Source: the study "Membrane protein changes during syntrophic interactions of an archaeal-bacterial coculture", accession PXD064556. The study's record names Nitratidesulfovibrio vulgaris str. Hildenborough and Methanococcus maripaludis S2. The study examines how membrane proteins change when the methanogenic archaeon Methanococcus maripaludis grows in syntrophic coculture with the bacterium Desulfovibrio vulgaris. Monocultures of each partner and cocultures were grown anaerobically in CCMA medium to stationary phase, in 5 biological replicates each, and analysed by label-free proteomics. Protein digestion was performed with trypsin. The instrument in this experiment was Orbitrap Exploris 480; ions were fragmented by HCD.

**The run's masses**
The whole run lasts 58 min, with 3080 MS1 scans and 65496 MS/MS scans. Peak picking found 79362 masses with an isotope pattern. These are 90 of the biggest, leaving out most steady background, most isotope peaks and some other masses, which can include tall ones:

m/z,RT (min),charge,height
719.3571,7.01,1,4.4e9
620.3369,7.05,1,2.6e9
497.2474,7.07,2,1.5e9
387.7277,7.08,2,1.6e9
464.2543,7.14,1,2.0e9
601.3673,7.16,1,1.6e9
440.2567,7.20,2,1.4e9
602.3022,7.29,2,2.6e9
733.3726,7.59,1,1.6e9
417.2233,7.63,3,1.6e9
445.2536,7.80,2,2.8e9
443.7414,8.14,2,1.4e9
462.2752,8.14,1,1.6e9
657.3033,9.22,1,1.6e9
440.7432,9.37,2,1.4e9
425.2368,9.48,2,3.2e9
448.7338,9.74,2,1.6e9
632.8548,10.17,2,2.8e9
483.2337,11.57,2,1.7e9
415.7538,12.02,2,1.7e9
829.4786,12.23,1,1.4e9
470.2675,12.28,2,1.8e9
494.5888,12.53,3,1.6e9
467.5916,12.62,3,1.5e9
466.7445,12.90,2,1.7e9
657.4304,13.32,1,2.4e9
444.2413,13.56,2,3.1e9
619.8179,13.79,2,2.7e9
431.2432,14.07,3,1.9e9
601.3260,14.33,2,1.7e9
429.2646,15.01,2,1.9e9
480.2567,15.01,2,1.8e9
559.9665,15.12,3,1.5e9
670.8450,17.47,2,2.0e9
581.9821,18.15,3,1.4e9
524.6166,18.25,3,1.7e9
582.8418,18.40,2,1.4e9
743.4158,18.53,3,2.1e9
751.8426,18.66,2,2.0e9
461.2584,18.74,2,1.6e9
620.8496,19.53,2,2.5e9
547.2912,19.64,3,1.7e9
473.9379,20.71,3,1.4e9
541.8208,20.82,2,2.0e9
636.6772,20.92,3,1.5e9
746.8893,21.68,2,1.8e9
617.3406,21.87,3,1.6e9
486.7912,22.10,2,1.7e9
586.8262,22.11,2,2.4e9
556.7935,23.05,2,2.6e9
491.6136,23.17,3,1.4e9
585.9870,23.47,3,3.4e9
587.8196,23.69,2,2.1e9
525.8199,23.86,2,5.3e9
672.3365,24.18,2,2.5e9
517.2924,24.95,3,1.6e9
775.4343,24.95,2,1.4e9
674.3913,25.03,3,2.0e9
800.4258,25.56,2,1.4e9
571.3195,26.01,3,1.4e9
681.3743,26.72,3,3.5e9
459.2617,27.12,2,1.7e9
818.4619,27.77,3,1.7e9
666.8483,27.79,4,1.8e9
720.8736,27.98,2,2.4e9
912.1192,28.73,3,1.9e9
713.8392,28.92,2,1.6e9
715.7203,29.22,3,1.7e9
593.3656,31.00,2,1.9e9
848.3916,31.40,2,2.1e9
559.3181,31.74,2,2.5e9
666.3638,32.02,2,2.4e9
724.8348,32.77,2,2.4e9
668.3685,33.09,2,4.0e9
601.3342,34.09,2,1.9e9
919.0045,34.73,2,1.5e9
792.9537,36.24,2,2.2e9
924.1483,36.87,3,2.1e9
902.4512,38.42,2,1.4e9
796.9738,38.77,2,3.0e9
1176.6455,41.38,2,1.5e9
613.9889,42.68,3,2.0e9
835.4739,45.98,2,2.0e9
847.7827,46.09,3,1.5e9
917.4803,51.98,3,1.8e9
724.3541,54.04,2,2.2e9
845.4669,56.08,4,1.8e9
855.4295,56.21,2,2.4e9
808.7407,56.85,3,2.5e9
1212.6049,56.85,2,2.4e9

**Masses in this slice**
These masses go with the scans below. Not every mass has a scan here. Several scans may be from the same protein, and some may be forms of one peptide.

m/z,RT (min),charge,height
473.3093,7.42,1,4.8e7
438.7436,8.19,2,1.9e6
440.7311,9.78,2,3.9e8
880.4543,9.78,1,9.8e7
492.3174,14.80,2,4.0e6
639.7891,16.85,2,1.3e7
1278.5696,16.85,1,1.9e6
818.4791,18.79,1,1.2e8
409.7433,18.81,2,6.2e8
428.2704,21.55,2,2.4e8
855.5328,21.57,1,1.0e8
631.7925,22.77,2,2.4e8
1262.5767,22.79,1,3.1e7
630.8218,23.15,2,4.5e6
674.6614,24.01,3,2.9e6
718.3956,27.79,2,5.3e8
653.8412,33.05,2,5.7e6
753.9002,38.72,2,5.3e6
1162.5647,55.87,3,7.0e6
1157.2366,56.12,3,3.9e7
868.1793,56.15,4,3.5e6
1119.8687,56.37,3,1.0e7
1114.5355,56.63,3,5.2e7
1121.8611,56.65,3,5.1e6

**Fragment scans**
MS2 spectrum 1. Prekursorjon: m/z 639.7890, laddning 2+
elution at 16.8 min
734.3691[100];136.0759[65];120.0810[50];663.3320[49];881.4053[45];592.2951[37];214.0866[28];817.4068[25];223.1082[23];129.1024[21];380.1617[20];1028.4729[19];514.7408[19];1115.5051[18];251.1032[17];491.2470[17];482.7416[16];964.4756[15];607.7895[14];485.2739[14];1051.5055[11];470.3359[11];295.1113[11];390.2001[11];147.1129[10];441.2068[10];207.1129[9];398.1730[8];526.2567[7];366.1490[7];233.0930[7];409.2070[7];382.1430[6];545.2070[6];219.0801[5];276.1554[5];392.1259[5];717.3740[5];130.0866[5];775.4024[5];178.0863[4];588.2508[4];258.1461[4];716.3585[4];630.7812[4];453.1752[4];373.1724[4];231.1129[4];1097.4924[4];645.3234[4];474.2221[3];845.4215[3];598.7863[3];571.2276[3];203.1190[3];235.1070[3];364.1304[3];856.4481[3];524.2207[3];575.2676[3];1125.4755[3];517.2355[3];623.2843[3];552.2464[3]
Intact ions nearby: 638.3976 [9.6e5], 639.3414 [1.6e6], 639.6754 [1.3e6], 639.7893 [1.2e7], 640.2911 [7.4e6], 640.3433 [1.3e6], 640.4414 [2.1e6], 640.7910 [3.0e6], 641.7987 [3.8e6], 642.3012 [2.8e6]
Peptide candidates:
1) YSFM[Oxidation]AATTNEK (confident)
Fragment annotation: 120.0810 = imm(F); 129.1024 = y1-H2O; 130.0866 = y1-NH3; 136.0759 = imm(Y); 147.1129 = y1; 207.1129 = int(SF-CO); 219.0801 = int(M[Oxidation]A); 223.1082 = a2; 233.0930 = b2-H2O; 235.1070 = int(SF); 251.1032 = b2; 258.1461 = y2-H2O; 276.1554 = y2; 295.1113 = int(FM[Oxidation]); 364.1304 = int(SFM[Oxidation]-H2O); 366.1490 = int(FM[Oxidation]A); 373.1724 = y3-NH3; 380.1617 = b3-H2O; 382.1430 = int(SFM[Oxidation]); 390.2001 = y3; 398.1730 = b3; 409.2070 = y8-CH4SO++; 441.2068 = y8++; 474.2221 = y4-NH3; 482.7416 = y9-CH4SO++; 491.2470 = y4; 514.7408 = y9++; 545.2070 = b4; 552.2464 = b5-CH4SO; 575.2676 = y5-NH3; 592.2951 = y5; 607.7895 = precursor-CH4SO++; 623.2843 = b6-CH4SO; 630.7812 = precursor-H2O++; 645.3234 = y6-H2O; 663.3320 = y6; 716.3585 = y7-H2O; 734.3691 = y7; 817.4068 = y8-CH4SO; 881.4053 = y8; 964.4756 = y9-CH4SO; 1028.4729 = y9; 1051.5055 = y10-CH4SO; 1097.4924 = y10-H2O; 1115.5051 = y10

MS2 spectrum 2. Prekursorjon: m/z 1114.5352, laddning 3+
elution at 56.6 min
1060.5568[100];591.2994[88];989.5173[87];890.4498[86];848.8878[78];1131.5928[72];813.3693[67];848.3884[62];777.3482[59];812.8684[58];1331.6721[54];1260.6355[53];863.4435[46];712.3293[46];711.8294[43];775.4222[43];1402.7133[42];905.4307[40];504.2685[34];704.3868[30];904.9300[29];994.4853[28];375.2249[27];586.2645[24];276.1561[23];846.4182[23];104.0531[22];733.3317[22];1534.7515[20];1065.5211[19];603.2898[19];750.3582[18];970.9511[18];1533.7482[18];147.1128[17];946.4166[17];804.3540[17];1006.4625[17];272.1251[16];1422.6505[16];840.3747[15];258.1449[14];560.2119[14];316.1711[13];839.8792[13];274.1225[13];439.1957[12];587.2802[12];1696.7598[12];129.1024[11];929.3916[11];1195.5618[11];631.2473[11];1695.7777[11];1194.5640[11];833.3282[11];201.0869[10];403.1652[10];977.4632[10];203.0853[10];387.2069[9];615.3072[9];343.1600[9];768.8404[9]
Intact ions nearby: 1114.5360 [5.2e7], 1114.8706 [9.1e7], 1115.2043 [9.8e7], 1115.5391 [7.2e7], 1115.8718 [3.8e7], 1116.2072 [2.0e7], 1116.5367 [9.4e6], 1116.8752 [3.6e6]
Peptide candidates:
1) GVAGGNFFIMAENNMAALMAAEAAVDAISEVEK (confident)
Fragment annotation: 104.0531 = imm(M); 129.1024 = a2; 147.1128 = y1; 201.0869 = int(AE); 203.0853 = int(MA); 258.1449 = y2-H2O; 272.1251 = int(AAE); 274.1225 = int(MAA); 276.1561 = y2; 316.1711 = int(IMA); 343.1600 = int(AAEA); 375.2249 = y3; 387.2069 = int(MAAL); 403.1652 = int(MAAE); 439.1957 = b6-NH3; 504.2685 = y4; 586.2645 = b7-NH3; 591.2994 = y5; 603.2898 = b7; 704.3868 = y6; 733.3317 = b8-NH3; 750.3582 = b8; 775.4222 = y7; 846.4182 = b9-NH3; 863.4435 = b9; 890.4498 = y8; 977.4632 = b10-NH3; 989.5173 = y9; 994.4853 = b10; 1060.5568 = y10; 1065.5211 = b11; 1131.5928 = y11; 1194.5640 = b12; 1195.5618 = b12 iso1; 1260.6355 = y12; 1331.6721 = y13; 1402.7133 = y14; 1422.6505 = b14; 1533.7482 = y15; 1534.7515 = y15 iso1; 1695.7777 = b17

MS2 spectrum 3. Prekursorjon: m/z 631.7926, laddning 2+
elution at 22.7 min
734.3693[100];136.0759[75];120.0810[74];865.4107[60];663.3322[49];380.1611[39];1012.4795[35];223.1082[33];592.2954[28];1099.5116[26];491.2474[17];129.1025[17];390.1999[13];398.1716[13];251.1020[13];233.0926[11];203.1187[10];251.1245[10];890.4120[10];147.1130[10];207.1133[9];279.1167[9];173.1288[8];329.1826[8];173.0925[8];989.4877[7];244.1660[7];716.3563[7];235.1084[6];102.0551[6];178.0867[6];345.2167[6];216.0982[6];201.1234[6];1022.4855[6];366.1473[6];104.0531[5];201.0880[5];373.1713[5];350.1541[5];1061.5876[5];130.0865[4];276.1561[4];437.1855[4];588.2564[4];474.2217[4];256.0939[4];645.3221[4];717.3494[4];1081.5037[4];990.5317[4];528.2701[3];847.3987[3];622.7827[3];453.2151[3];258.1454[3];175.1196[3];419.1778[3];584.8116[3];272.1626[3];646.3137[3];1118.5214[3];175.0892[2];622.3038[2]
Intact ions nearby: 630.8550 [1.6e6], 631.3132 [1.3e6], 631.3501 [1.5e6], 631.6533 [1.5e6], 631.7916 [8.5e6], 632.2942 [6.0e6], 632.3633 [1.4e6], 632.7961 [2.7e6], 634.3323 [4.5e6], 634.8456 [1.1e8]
Compared with scan 1, this peptide measures about 15.99 Da lighter. Recurring here: scan 1's b3, y1, y2, y3, y4, y5, y6 and y7. Shifted by that mass: scan 1's y8 to 865.4107, y9 to 1012.4795, y10 to 1099.5116.
Peptide candidates:
1) YSFMAATTNEK (confident)
Fragment annotation: 102.0551 = imm(E); 104.0531 = imm(M); 120.0810 = imm(F); 129.1025 = y1-H2O; 130.0865 = y1-NH3; 136.0759 = imm(Y); 147.1130 = y1; 173.0925 = int(AT); 207.1133 = int(SF-CO); 216.0982 = int(TN); 223.1082 = a2; 233.0926 = b2-H2O; 235.1084 = int(SF); 251.1020 = b2; 258.1454 = y2-H2O; 276.1561 = y2; 279.1167 = int(FM); 350.1541 = int(FMA); 366.1473 = int(SFM); 373.1713 = y3-NH3; 380.1611 = b3-H2O; 390.1999 = y3; 398.1716 = b3; 437.1855 = int(SFMA); 474.2217 = y4-NH3; 491.2474 = y4; 592.2954 = y5; 622.7827 = precursor-H2O++; 645.3221 = y6-H2O; 663.3322 = y6; 716.3563 = y7-H2O; 717.3494 = y7-NH3; 734.3693 = y7; 847.3987 = y8-H2O; 865.4107 = y8; 1012.4795 = y9; 1081.5037 = y10-H2O; 1099.5116 = y10

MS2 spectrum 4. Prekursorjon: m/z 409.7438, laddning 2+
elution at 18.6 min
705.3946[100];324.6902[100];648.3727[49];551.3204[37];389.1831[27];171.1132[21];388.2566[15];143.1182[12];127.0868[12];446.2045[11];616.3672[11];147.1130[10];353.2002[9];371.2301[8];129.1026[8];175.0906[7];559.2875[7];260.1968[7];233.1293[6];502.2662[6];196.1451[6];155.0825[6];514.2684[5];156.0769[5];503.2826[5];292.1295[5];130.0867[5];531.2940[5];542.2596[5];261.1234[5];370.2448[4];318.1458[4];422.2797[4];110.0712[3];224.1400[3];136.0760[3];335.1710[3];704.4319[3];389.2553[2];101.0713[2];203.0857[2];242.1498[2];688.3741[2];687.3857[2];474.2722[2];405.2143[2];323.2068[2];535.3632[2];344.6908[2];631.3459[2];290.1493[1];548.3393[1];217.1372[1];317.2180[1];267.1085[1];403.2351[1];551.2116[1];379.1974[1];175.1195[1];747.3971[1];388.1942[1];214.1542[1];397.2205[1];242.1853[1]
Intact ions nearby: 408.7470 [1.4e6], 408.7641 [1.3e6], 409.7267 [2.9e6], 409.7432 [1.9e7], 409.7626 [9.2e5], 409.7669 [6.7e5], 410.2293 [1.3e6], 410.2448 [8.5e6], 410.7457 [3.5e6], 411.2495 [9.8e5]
Peptide candidates:
1) LGPYQIK (confident)
Fragment annotation: 101.0713 = imm(Q); 127.0868 = int(GP-CO); 129.1026 = y1-H2O; 130.0867 = y1-NH3; 136.0760 = imm(Y); 143.1182 = a2; 147.1130 = y1; 155.0825 = int(GP); 171.1132 = b2; 214.1542 = int(QI-CO); 233.1293 = int(PY-CO); 242.1498 = int(QI); 242.1853 = y2-H2O; 260.1968 = y2; 261.1234 = int(PY); 292.1295 = int(YQ); 318.1458 = int(GPY); 324.6902 = y5++; 344.6908 = y6-NH3++; 353.2002 = y6++; 370.2448 = y3-H2O; 371.2301 = y3-NH3; 388.2566 = y3; 389.1831 = int(PYQ); 405.2143 = int(YQI); 446.2045 = int(GPYQ); 502.2662 = int(PYQI); 531.2940 = a5; 542.2596 = b5-NH3; 551.3204 = y4; 559.2875 = b5; 631.3459 = y5-NH3; 648.3727 = y5; 688.3741 = y6-NH3; 705.3946 = y6

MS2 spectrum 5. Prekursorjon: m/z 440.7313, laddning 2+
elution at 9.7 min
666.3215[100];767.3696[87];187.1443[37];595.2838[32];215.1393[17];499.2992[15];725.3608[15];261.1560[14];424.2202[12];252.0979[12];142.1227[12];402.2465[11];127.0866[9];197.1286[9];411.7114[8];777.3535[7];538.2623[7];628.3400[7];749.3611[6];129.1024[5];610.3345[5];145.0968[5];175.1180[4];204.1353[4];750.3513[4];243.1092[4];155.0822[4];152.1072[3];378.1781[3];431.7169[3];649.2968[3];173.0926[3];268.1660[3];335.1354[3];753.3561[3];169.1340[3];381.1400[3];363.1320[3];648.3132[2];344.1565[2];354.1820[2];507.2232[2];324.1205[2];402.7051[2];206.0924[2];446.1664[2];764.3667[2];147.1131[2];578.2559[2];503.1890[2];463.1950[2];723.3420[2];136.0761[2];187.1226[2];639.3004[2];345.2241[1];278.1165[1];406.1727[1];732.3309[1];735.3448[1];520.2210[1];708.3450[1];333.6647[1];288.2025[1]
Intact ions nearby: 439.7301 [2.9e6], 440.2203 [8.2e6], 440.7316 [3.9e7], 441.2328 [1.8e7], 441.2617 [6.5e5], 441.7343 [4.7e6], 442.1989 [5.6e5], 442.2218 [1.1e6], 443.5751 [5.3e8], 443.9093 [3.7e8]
Peptide candidates:
1) ITAGNYGGK (confident)
Fragment annotation: 129.1024 = y1-H2O; 136.0761 = imm(Y); 145.0968 = int(TA-CO); 147.1131 = y1; 155.0822 = int(TA-H2O); 173.0926 = int(TA); 187.1443 = a2; 197.1286 = b2-H2O; 204.1353 = y2; 215.1393 = b2; 243.1092 = int(AGN); 261.1560 = y3; 268.1660 = b3-H2O; 278.1165 = int(NY); 333.6647 = y7++; 335.1354 = int(GNY); 344.1565 = int(TAGN); 406.1727 = int(AGNY); 424.2202 = y4; 538.2623 = y5; 578.2559 = y6-NH3; 595.2838 = y6; 649.2968 = y7-NH3; 666.3215 = y7; 749.3611 = y8-H2O; 767.3696 = y8

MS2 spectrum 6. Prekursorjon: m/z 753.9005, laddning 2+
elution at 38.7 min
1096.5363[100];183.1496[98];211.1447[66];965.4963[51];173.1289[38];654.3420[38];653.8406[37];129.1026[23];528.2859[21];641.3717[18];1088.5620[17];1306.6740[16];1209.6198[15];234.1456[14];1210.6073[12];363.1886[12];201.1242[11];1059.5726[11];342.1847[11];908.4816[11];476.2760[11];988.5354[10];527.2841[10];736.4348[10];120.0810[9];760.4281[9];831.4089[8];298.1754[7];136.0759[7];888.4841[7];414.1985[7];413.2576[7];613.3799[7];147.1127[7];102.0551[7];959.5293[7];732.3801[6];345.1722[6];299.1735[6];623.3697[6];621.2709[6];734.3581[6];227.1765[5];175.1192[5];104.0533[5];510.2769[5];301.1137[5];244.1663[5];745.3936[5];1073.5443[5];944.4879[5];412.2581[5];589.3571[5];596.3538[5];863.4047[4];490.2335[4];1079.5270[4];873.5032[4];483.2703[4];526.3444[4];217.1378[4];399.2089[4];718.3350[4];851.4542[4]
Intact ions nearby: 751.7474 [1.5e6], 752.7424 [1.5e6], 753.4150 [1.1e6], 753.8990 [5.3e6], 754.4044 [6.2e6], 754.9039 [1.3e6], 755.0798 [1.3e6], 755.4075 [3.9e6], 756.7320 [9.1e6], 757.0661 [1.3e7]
Peptide candidates:
1) SIPIMGGDFLIESK (confident)
Fragment annotation: 102.0551 = imm(E); 104.0533 = imm(M); 120.0810 = imm(F); 129.1026 = y1-H2O; 147.1127 = y1; 173.1289 = a2; 183.1496 = int(IP-CO); 201.1242 = b2; 211.1447 = int(IP); 227.1765 = int(LI); 234.1456 = y2; 298.1754 = b3; 342.1847 = int(PIM); 363.1886 = y3; 399.2089 = int(PIMG); 476.2760 = y4; 589.3571 = y5; 653.8406 = y12++; 654.3420 = y12++ iso1; 851.4542 = y7; 908.4816 = y8; 965.4963 = y9; 1096.5363 = y10; 1209.6198 = y11; 1306.6740 = y12

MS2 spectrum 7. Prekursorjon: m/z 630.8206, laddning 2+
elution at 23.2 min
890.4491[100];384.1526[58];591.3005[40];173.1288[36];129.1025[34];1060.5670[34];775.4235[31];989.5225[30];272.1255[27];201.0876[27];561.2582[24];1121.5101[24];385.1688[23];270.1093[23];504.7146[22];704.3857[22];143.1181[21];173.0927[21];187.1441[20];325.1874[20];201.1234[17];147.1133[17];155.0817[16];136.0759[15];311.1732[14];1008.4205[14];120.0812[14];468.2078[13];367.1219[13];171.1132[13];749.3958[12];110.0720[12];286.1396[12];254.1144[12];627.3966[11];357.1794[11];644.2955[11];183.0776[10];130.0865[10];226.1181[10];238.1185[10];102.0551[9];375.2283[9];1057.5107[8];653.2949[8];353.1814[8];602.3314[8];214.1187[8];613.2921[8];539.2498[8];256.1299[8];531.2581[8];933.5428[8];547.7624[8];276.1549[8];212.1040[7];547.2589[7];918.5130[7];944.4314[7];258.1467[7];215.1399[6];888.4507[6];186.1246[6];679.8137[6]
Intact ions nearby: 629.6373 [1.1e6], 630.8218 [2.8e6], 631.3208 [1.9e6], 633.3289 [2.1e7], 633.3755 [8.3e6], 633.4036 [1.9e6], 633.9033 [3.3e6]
Compared with scan 2, the neutral mass is about 2080.96 Da lighter. The peaks in common include scan 2's y1, y2, y3, y5, y6, y7, y8 and y9.
Peptide candidates:
1) EAAVDAISEVEK (confident)
Fragment annotation: 102.0551 = a1; 129.1025 = y1-H2O; 130.0865 = y1-NH3; 143.1181 = int(AV-CO); 147.1133 = y1; 171.1132 = int(AV); 173.0927 = a2; 173.1288 = int(IS-CO); 183.0776 = b2-H2O; 201.0876 = b2; 201.1234 = int(IS); 254.1144 = b3-H2O; 258.1467 = y2-H2O; 272.1255 = b3; 276.1549 = y2; 286.1396 = int(AVD); 353.1814 = b4-H2O; 357.1794 = int(AAVD); 375.2283 = y3; 468.2078 = b5-H2O; 539.2498 = b6-H2O; 591.3005 = y5; 704.3857 = y6; 775.4235 = y7; 890.4491 = y8; 989.5225 = y9

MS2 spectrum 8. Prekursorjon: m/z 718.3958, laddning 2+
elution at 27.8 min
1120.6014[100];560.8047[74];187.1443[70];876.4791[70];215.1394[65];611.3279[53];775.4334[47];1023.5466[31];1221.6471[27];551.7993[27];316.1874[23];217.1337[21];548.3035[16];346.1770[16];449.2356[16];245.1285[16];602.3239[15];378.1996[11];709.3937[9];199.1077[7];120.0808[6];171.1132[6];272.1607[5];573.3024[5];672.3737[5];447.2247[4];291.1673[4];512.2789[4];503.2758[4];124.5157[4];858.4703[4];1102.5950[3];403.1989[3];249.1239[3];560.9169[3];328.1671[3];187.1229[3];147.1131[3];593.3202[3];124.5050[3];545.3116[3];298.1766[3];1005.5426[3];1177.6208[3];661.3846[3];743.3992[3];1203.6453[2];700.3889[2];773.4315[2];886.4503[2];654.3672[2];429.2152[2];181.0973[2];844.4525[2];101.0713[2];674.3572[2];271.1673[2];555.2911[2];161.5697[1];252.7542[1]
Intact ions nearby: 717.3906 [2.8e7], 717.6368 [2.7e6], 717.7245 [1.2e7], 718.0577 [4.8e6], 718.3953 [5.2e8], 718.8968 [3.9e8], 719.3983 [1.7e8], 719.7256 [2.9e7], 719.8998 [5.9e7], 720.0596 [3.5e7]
Peptide candidates:
1) TITPFTGGIVASGSK (confident)
Fragment annotation: 120.0808 = imm(F); 147.1131 = y1; 171.1132 = int(GI); 181.0973 = int(TP-H2O); 187.1443 = a2; 199.1077 = int(TP); 215.1394 = b2; 217.1337 = int(PF-CO); 245.1285 = int(PF); 249.1239 = int(FT); 291.1673 = y3; 298.1766 = b3-H2O; 316.1874 = b3; 328.1671 = int(TPF-H2O); 346.1770 = int(TPF); 378.1996 = y4; 403.1989 = int(PFTG); 447.2247 = int(TPFT); 449.2356 = y5; 503.2758 = y11-H2O++; 512.2789 = y11++; 548.3035 = y6; 551.7993 = y12-H2O++; 560.8047 = y12++; 573.3024 = int(PFTGGI); 602.3239 = y13-H2O++; 611.3279 = y13++; 661.3846 = y7; 709.3937 = precursor-H2O++; 775.4334 = y9; 858.4703 = y10-H2O; 876.4791 = y10; 1005.5426 = y11-H2O; 1023.5466 = y11; 1102.5950 = y12-H2O; 1120.6014 = y12; 1203.6453 = y13-H2O; 1221.6471 = y13

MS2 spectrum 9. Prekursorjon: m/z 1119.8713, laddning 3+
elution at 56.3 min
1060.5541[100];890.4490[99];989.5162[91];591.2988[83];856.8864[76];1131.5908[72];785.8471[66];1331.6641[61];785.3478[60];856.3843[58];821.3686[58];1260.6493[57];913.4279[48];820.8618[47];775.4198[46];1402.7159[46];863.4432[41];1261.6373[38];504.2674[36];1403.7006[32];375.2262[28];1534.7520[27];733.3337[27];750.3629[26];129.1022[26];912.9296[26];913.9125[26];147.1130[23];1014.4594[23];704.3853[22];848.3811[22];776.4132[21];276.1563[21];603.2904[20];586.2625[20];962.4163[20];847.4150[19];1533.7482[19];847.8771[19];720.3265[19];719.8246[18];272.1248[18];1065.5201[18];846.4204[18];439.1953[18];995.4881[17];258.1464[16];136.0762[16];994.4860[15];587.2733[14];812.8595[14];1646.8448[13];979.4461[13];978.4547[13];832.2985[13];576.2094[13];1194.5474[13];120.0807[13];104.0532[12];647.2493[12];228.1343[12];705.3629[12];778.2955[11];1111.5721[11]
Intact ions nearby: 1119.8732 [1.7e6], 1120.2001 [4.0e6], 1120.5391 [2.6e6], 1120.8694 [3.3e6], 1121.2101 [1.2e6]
Against scan 2, the neutral mass is about 16.01 Da heavier. The peaks in common include that scan's y7, y8, y9, y10, y11, y13, y14 and y15.
Peptide candidates:
1) GVAGGNFFIMAENNM[Oxidation]AALMAAEAAVDAISEVEK (confident)
Fragment annotation: 104.0532 = imm(M); 120.0807 = imm(F); 129.1022 = a2; 147.1130 = y1; 228.1343 = b3; 258.1464 = y2-H2O; 272.1248 = int(AAE); 276.1563 = y2; 375.2262 = y3; 439.1953 = b6-NH3; 504.2674 = y4; 586.2625 = b7-NH3; 591.2988 = y5; 603.2904 = b7; 704.3853 = y6; 733.3337 = b8-NH3; 750.3629 = b8; 775.4198 = y7; 846.4204 = b9-NH3; 863.4432 = b9; 890.4490 = y8; 989.5162 = y9; 994.4860 = b10; 995.4881 = b10 iso1; 1060.5541 = y10; 1065.5201 = b11; 1131.5908 = y11; 1331.6641 = y13; 1402.7159 = y14; 1533.7482 = y15; 1534.7520 = y15 iso1; 1646.8448 = y16

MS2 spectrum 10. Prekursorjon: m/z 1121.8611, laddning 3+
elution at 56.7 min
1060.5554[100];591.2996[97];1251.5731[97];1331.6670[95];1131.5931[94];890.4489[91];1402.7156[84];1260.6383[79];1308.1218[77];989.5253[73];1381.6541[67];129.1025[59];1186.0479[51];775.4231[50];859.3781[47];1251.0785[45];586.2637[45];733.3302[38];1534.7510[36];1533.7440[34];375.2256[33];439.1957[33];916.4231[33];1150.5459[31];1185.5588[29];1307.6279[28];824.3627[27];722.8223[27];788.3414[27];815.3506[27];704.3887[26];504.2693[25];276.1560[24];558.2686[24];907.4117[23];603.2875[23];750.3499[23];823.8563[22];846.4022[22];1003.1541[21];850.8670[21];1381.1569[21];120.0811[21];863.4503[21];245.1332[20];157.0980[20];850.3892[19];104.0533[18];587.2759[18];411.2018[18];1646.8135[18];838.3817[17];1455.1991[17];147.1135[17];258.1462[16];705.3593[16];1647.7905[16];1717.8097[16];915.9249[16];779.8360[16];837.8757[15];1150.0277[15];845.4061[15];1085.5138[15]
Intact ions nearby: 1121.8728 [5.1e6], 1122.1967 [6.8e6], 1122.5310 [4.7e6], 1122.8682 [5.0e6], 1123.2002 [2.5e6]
Against scan 2, the neutral mass is about 21.98 Da heavier. The peaks in common include that scan's y8, y9, y10, y11, y12, y13, y14 and y15.
Peptide candidates:
1) GVAGGNFFIMAENNMAALMAAEAAVDAISEVEK + a sodium ion in place of a proton (+21.982 Da) (site open) (probable)
Fragment annotation: 104.0533 = imm(M); 120.0811 = imm(F); 129.1025 = a2; 147.1135 = y1; 157.0980 = b2; 245.1332 = int(IM); 258.1462 = y2-H2O; 276.1560 = y2; 375.2256 = y3; 439.1957 = b6-NH3; 504.2693 = y4; 586.2637 = b7-NH3; 591.2996 = y5; 603.2875 = b7; 704.3887 = y6; 733.3302 = b8-NH3; 750.3499 = b8; 775.4231 = y7; 863.4503 = b9; 890.4489 = y8; 989.5253 = y9; 1060.5554 = y10; 1131.5931 = y11; 1150.0277 = y22++; 1185.5588 = y23++; 1251.0785 = y24++; 1251.5731 = y24++ iso1; 1260.6383 = y12; 1307.6279 = y25++; 1308.1218 = y25++ iso1; 1331.6670 = y13; 1381.1569 = y26++; 1381.6541 = y26++ iso1; 1402.7156 = y14; 1533.7440 = y15; 1534.7510 = y15 iso1; 1646.8135 = y16

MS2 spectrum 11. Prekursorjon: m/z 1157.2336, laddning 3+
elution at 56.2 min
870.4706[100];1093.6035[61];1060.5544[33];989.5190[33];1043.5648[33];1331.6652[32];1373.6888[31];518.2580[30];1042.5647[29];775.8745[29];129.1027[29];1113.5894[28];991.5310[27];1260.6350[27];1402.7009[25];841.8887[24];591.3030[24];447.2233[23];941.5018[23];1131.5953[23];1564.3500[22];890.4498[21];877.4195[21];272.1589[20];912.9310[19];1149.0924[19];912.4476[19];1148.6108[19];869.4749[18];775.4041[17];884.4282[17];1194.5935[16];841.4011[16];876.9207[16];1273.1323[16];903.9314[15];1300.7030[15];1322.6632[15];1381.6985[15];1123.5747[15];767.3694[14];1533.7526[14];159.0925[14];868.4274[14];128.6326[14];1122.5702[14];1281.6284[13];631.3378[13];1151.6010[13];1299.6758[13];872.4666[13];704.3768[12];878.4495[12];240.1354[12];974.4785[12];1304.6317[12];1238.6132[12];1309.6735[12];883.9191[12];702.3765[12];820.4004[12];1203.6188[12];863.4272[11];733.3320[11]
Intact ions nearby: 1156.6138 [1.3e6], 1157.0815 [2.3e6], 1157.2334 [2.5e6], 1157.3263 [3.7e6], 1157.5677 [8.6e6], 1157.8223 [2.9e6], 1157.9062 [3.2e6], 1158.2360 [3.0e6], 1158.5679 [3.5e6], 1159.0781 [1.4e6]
Compared with scan 2, this peptide measures about 128.10 Da heavier. Shared peaks include that scan's y8, y9, y10, y11, y12, y13, y14 and y15. Moved by the same mass: scan 2's b8 to 878.4495 (b9 here), b9 to 991.5310 (b10 here), b10 to 1122.5702 (b11 here), b12 to 1322.6632 (b13 here).
Peptide candidates:
1) KGVAGGNFFIMAENNMAALMAAEAAVDAISEVEK (confident)
Fragment annotation: 129.1027 = y1-H2O; 272.1589 = int(AIS); 591.3030 = y5; 704.3768 = y6; 767.3694 = y15++; 775.8745 = b15++; 841.4011 = b16++; 876.9207 = b17++; 877.4195 = b17++ iso1; 878.4495 = b9; 890.4498 = y8; 903.9314 = b18-NH3++; 912.4476 = b18++; 989.5190 = y9; 991.5310 = b10; 1060.5544 = y10; 1113.5894 = y11-H2O; 1122.5702 = b11; 1123.5747 = b11 iso1; 1131.5953 = y11; 1260.6350 = y12; 1281.6284 = b26-H2O++; 1304.6317 = b13-H2O; 1322.6632 = b13; 1331.6652 = y13; 1402.7009 = y14; 1533.7526 = y15

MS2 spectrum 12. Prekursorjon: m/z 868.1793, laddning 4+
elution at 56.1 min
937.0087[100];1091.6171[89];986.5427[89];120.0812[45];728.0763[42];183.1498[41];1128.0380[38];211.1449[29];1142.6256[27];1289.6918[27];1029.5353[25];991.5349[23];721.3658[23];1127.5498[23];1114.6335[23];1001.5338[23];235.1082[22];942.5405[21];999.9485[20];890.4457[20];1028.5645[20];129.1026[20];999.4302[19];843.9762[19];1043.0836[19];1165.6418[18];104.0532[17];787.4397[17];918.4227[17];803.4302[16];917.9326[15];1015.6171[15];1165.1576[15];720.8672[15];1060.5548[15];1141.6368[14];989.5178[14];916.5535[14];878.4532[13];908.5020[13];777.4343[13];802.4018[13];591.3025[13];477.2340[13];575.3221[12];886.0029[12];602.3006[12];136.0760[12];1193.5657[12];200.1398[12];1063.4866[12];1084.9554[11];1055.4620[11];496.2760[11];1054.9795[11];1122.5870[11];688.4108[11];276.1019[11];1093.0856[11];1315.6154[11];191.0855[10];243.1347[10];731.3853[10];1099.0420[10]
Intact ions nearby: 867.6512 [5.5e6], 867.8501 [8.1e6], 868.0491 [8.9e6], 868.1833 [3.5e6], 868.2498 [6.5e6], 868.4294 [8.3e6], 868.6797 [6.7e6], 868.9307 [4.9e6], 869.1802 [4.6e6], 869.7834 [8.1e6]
Same neutral mass as scan 11, at another charge and at about the same time. The peaks in common include that scan's b9, b10, b11, y5, y8, y9 and y10.
Peptide candidates:
1) KGVAGGNFFIMAENNMAALMAAEAAVDAISEVEK (possible)
Fragment annotation: 104.0532 = imm(M); 120.0812 = imm(F); 129.1026 = y1-H2O; 496.2760 = b10++; 591.3025 = y5; 731.3853 = b8; 878.4532 = b9; 890.4457 = y8; 989.5178 = y9; 991.5349 = b10; 1060.5548 = y10; 1122.5870 = b11
Apparently also in the isolation window: SMGLNVIGKEIFPIVGELSSEIIR/3 at m/z 867.82, with 276.1019 = b3; 602.3006 = b6; 1029.5353 = b10; 1142.6256 = b11; 1289.6918 = b12

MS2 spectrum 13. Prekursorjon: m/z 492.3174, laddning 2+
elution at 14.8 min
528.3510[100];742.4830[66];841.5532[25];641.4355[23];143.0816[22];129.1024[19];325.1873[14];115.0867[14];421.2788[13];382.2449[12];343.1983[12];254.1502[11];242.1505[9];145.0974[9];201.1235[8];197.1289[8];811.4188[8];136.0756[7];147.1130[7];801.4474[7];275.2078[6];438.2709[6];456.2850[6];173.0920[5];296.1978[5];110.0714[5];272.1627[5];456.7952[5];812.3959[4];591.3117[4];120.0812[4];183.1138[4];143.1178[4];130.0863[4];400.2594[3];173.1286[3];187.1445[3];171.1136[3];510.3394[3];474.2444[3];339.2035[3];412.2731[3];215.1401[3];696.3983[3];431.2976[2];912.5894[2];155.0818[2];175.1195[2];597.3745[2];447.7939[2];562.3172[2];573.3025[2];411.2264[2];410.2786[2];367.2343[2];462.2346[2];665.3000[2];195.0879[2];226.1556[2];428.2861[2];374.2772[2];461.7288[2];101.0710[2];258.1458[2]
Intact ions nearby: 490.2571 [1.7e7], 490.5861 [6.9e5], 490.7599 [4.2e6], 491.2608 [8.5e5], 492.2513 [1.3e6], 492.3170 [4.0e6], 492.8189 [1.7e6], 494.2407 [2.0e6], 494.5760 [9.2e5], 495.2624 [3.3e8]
Peptide candidates:
1) AAVTIPGVKK (confident)
Fragment annotation: 115.0867 = a2; 129.1024 = y1-H2O; 130.0863 = y1-NH3; 143.0816 = b2; 143.1178 = int(AV-CO); 147.1130 = y1; 155.0818 = int(PG); 171.1136 = int(AV); 173.1286 = int(VT-CO); 183.1138 = int(VT-H2O); 187.1445 = int(TI-CO); 197.1289 = int(TI-H2O); 201.1235 = int(VT); 215.1401 = int(TI); 242.1505 = b3; 254.1502 = int(PGV); 272.1627 = int(AVT); 275.2078 = y2; 325.1873 = b4-H2O; 343.1983 = b4; 367.2343 = int(IPGV); 374.2772 = y3; 382.2449 = int(PGVK); 412.2731 = y8-H2O++; 421.2788 = y8++; 428.2861 = a5; 431.2976 = y4; 438.2709 = b5-H2O; 447.7939 = y9-H2O++; 456.2850 = b5; 456.7952 = y9++; 528.3510 = y5; 641.4355 = y6; 742.4830 = y7; 841.5532 = y8; 912.5894 = y9

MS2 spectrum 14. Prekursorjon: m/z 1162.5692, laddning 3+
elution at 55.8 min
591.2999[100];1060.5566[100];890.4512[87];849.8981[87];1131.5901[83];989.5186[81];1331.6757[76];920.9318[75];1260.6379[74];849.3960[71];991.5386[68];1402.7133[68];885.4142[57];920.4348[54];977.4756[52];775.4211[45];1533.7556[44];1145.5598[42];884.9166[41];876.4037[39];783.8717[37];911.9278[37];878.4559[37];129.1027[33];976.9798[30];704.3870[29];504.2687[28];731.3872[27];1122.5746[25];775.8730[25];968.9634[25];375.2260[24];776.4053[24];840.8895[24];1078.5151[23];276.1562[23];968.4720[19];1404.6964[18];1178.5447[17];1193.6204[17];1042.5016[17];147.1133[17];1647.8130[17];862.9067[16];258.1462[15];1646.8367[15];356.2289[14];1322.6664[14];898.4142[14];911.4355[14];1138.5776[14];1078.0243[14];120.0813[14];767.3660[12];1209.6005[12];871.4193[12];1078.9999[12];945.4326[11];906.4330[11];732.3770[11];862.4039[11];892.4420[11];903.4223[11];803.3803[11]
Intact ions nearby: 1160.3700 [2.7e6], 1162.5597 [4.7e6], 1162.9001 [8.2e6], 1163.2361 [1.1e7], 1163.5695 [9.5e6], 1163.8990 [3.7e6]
Relative to scan 11, this peptide measures about 16.01 Da heavier. The peaks in common include scan 11's y8, y9, y10, y11, y12, y13, y14 and y15. Moved by the same mass, divided by the ion's charge: that scan's b16++ to 849.3960, b17++ to 884.9166, b18++ to 920.4348.
Peptide candidates:
1) KGVAGGNFFIMAENNM[Oxidation]AALMAAEAAVDAISEVEK (confident)
Fragment annotation: 120.0813 = imm(F); 129.1027 = y1-H2O; 147.1133 = y1; 258.1462 = y2-H2O; 276.1562 = y2; 356.2289 = b4; 375.2260 = y3; 504.2687 = y4; 591.2999 = y5; 704.3870 = y6; 731.3872 = b8; 775.4211 = y7; 775.8730 = b15++; 840.8895 = b16-NH3++; 849.3960 = b16++; 849.8981 = b16++ iso1; 876.4037 = b17-NH3++; 878.4559 = b9; 884.9166 = b17++; 885.4142 = b17++ iso1; 890.4512 = y8; 911.4355 = b18-H2O++; 911.9278 = b18-NH3++; 920.4348 = b18++; 920.9318 = b18++ iso1; 968.4720 = y19++; 976.9798 = b19++; 977.4756 = b19++ iso1; 989.5186 = y9; 991.5386 = b10; 1042.5016 = b20++; 1060.5566 = y10; 1078.0243 = b21++; 1122.5746 = b11; 1131.5901 = y11; 1193.6204 = b12; 1260.6379 = y12; 1322.6664 = b13; 1331.6757 = y13; 1402.7133 = y14; 1533.7556 = y15; 1646.8367 = y16

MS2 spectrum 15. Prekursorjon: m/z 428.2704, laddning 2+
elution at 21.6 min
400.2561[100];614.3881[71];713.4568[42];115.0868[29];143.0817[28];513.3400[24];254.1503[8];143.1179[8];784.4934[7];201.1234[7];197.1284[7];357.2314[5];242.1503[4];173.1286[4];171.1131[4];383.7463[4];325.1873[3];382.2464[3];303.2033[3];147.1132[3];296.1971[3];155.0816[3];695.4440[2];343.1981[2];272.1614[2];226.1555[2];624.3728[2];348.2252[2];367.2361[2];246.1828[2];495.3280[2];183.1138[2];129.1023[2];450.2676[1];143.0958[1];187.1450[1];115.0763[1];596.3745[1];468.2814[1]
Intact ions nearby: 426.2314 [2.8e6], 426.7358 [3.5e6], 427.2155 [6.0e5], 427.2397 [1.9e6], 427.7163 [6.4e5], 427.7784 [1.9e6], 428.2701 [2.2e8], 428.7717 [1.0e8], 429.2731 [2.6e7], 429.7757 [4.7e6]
Relative to scan 13, the neutral mass is about 128.09 Da lighter. The peaks in common include that scan's b2, b3, b4 and y1. Moved by the same mass: that scan's y3 to 246.1828 (y2 here), y4 to 303.2033 (y3 here), y5 to 400.2561 (y4 here), y6 to 513.3400 (y5 here), y7 to 614.3881 (y6 here).
Peptide candidates:
1) AAVTIPGVK (confident)
Fragment annotation: 115.0868 = a2; 129.1023 = y1-H2O; 143.0817 = b2; 143.1179 = int(AV-CO); 147.1132 = y1; 155.0816 = int(PG); 171.1131 = int(AV); 173.1286 = int(VT-CO); 183.1138 = int(VT-H2O); 201.1234 = int(VT); 242.1503 = b3; 246.1828 = y2; 254.1503 = int(PGV); 272.1614 = int(AVT); 303.2033 = y3; 325.1873 = b4-H2O; 343.1981 = b4; 348.2252 = y7-H2O++; 357.2314 = y7++; 367.2361 = int(IPGV); 382.2464 = y4-H2O; 383.7463 = y8-H2O++; 400.2561 = y4; 513.3400 = y5; 596.3745 = y6-H2O; 614.3881 = y6; 695.4440 = y7-H2O; 713.4568 = y7; 784.4934 = y8

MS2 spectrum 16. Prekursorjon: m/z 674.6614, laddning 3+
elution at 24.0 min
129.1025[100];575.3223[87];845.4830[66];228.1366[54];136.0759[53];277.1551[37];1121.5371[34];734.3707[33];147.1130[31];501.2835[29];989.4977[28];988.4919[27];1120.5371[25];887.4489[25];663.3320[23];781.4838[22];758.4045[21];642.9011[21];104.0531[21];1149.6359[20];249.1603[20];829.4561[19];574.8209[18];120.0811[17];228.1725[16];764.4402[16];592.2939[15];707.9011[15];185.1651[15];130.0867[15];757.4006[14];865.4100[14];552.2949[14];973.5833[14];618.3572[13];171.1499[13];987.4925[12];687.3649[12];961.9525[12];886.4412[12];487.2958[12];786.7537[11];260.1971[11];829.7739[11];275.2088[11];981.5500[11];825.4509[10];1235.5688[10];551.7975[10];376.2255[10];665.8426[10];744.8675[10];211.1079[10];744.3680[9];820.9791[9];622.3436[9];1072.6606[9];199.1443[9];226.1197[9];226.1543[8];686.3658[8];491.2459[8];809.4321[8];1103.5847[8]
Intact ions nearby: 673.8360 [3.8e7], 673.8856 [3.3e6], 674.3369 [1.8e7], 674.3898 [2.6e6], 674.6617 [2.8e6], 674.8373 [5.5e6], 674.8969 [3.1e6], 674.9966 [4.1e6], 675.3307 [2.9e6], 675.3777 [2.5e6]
Relative to scan 3, this peptide measures about 759.39 Da heavier. Recurring here: scan 3's y1, y4, y5, y6, y7 and y8.
Peptide candidates:
1) VGYTNPKYSFMAATTNEK (probable)
Fragment annotation: 104.0531 = imm(M); 120.0811 = imm(F); 129.1025 = a2; 130.0867 = y1-NH3; 136.0759 = imm(Y); 147.1130 = y1; 491.2459 = y4; 592.2939 = y5; 663.3320 = y6; 734.3707 = y7; 744.3680 = y13++; 744.8675 = y13++ iso1; 865.4100 = y8; 961.9525 = y17++
Apparently also in the isolation window: INMTEANAPAWK/2 at m/z 673.34, with 228.1366 = b2; 501.2835 = y4; 686.3658 = y6; 757.4006 = y7; 886.4412 = y8; 987.4925 = y9

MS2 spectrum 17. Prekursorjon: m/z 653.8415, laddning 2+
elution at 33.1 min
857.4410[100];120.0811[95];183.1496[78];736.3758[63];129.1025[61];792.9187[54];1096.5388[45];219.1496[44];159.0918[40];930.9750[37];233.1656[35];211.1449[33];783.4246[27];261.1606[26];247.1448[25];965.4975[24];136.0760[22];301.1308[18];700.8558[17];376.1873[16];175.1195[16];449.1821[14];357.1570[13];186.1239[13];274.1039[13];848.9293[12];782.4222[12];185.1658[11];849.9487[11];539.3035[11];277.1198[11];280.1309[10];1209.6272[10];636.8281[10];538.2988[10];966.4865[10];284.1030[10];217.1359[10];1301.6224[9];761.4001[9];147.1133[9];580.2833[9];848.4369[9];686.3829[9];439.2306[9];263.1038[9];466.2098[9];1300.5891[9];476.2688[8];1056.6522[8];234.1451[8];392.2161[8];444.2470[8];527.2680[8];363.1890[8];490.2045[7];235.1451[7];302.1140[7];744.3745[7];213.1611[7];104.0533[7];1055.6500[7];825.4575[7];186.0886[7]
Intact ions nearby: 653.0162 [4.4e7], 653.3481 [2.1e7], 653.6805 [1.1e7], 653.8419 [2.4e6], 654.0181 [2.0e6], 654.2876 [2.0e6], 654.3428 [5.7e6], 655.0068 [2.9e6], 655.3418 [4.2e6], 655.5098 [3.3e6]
Compared with scan 6, this peptide measures about 200.12 Da lighter. Shared peaks include that scan's y1, y2, y3, y4, y9, y10 and y11.
Peptide candidates:
1) PIMGGDFLIESK (probable)
Fragment annotation: 104.0533 = imm(M); 120.0811 = imm(F); 129.1025 = y1-H2O; 147.1133 = y1; 183.1496 = a2; 211.1449 = b2; 234.1451 = y2; 363.1890 = y3; 376.1873 = int(DFL); 476.2688 = y4; 965.4975 = y9; 1096.5388 = y10; 1209.6272 = y11

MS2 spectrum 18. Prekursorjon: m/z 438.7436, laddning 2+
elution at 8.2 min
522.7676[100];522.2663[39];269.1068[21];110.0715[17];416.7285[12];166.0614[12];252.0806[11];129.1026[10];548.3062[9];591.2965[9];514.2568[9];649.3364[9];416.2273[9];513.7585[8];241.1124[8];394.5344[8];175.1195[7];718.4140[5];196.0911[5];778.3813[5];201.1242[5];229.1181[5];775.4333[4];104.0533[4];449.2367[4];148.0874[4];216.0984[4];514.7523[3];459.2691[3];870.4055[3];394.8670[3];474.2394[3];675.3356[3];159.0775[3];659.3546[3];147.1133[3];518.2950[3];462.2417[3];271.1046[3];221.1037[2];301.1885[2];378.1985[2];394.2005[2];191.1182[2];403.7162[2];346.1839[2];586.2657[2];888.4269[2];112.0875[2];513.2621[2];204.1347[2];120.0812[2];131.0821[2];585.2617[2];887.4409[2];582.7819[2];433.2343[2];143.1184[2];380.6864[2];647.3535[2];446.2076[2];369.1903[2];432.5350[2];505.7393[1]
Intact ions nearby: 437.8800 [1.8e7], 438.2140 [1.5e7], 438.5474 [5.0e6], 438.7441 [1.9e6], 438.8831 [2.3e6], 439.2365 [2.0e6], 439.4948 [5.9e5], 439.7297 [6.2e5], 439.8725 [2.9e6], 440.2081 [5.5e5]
Relative to scan 8, this peptide measures about 559.30 Da lighter. The peaks in common include scan 8's y1, y4, y5, y6 and y9.
Peptide candidates:
1) TGGIVASGSK (probable)
Fragment annotation: 129.1026 = y1-H2O; 131.0821 = a2; 147.1133 = y1; 159.0775 = b2; 216.0984 = b3; 378.1985 = y4; 449.2367 = y5; 548.3062 = y6; 718.4140 = y8; 775.4333 = y9

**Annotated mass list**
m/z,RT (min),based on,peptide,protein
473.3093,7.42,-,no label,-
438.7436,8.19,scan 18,TGGIVASGSK,ftr
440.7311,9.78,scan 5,ITAGNYGGK,ftr
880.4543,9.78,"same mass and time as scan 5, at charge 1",ITAGNYGGK,ftr
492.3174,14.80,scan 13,AAVTIPGVKK,ftr
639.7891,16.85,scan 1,YSFM[Oxidation]AATTNEK,ftr
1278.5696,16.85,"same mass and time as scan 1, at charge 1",YSFM[Oxidation]AATTNEK,ftr
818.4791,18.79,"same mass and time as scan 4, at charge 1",LGPYQIK,ftr
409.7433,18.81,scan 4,LGPYQIK,ftr
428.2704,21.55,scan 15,AAVTIPGVK,ftr
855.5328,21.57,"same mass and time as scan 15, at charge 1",AAVTIPGVK,ftr
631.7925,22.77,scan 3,YSFMAATTNEK,ftr
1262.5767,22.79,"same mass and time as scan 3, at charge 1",YSFMAATTNEK,ftr
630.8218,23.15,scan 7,EAAVDAISEVEK,ftr
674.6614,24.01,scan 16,VGYTNPKYSFMAATTNEK,ftr
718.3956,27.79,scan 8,TITPFTGGIVASGSK,ftr
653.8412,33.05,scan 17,PIMGGDFLIESK,ftr
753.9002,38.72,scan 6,SIPIMGGDFLIESK,ftr
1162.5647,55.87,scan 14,KGVAGGNFFIMAENNM[Oxidation]AALMAAEAAVDAISEVEK,ftr
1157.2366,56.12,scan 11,KGVAGGNFFIMAENNMAALMAAEAAVDAISEVEK,ftr
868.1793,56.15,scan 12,KGVAGGNFFIMAENNMAALMAAEAAVDAISEVEK (uncertain),"ftr, if the peptide is right"
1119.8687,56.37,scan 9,GVAGGNFFIMAENNM[Oxidation]AALMAAEAAVDAISEVEK,ftr
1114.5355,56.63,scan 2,GVAGGNFFIMAENNMAALMAAEAAVDAISEVEK,ftr
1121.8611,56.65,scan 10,"GVAGGNFFIMAENNMAALMAAEAAVDAISEVEK plus a sodium ion in place of a proton (+21.982 Da), site not determined",ftr

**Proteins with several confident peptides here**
- Scans 1, 2, 3, 4, 5, 6, 7, 8, 9, 10, 11, 13, 14, 15, 16, 17 and 18: 13 peptides of Formylmethanofuran--tetrahydromethanopterin formyltransferase (ftr, Q6LWU5). These scans cover residues 144-157, 162-228 and 272-297 of its 302 residues. Scan 12 may belong here too.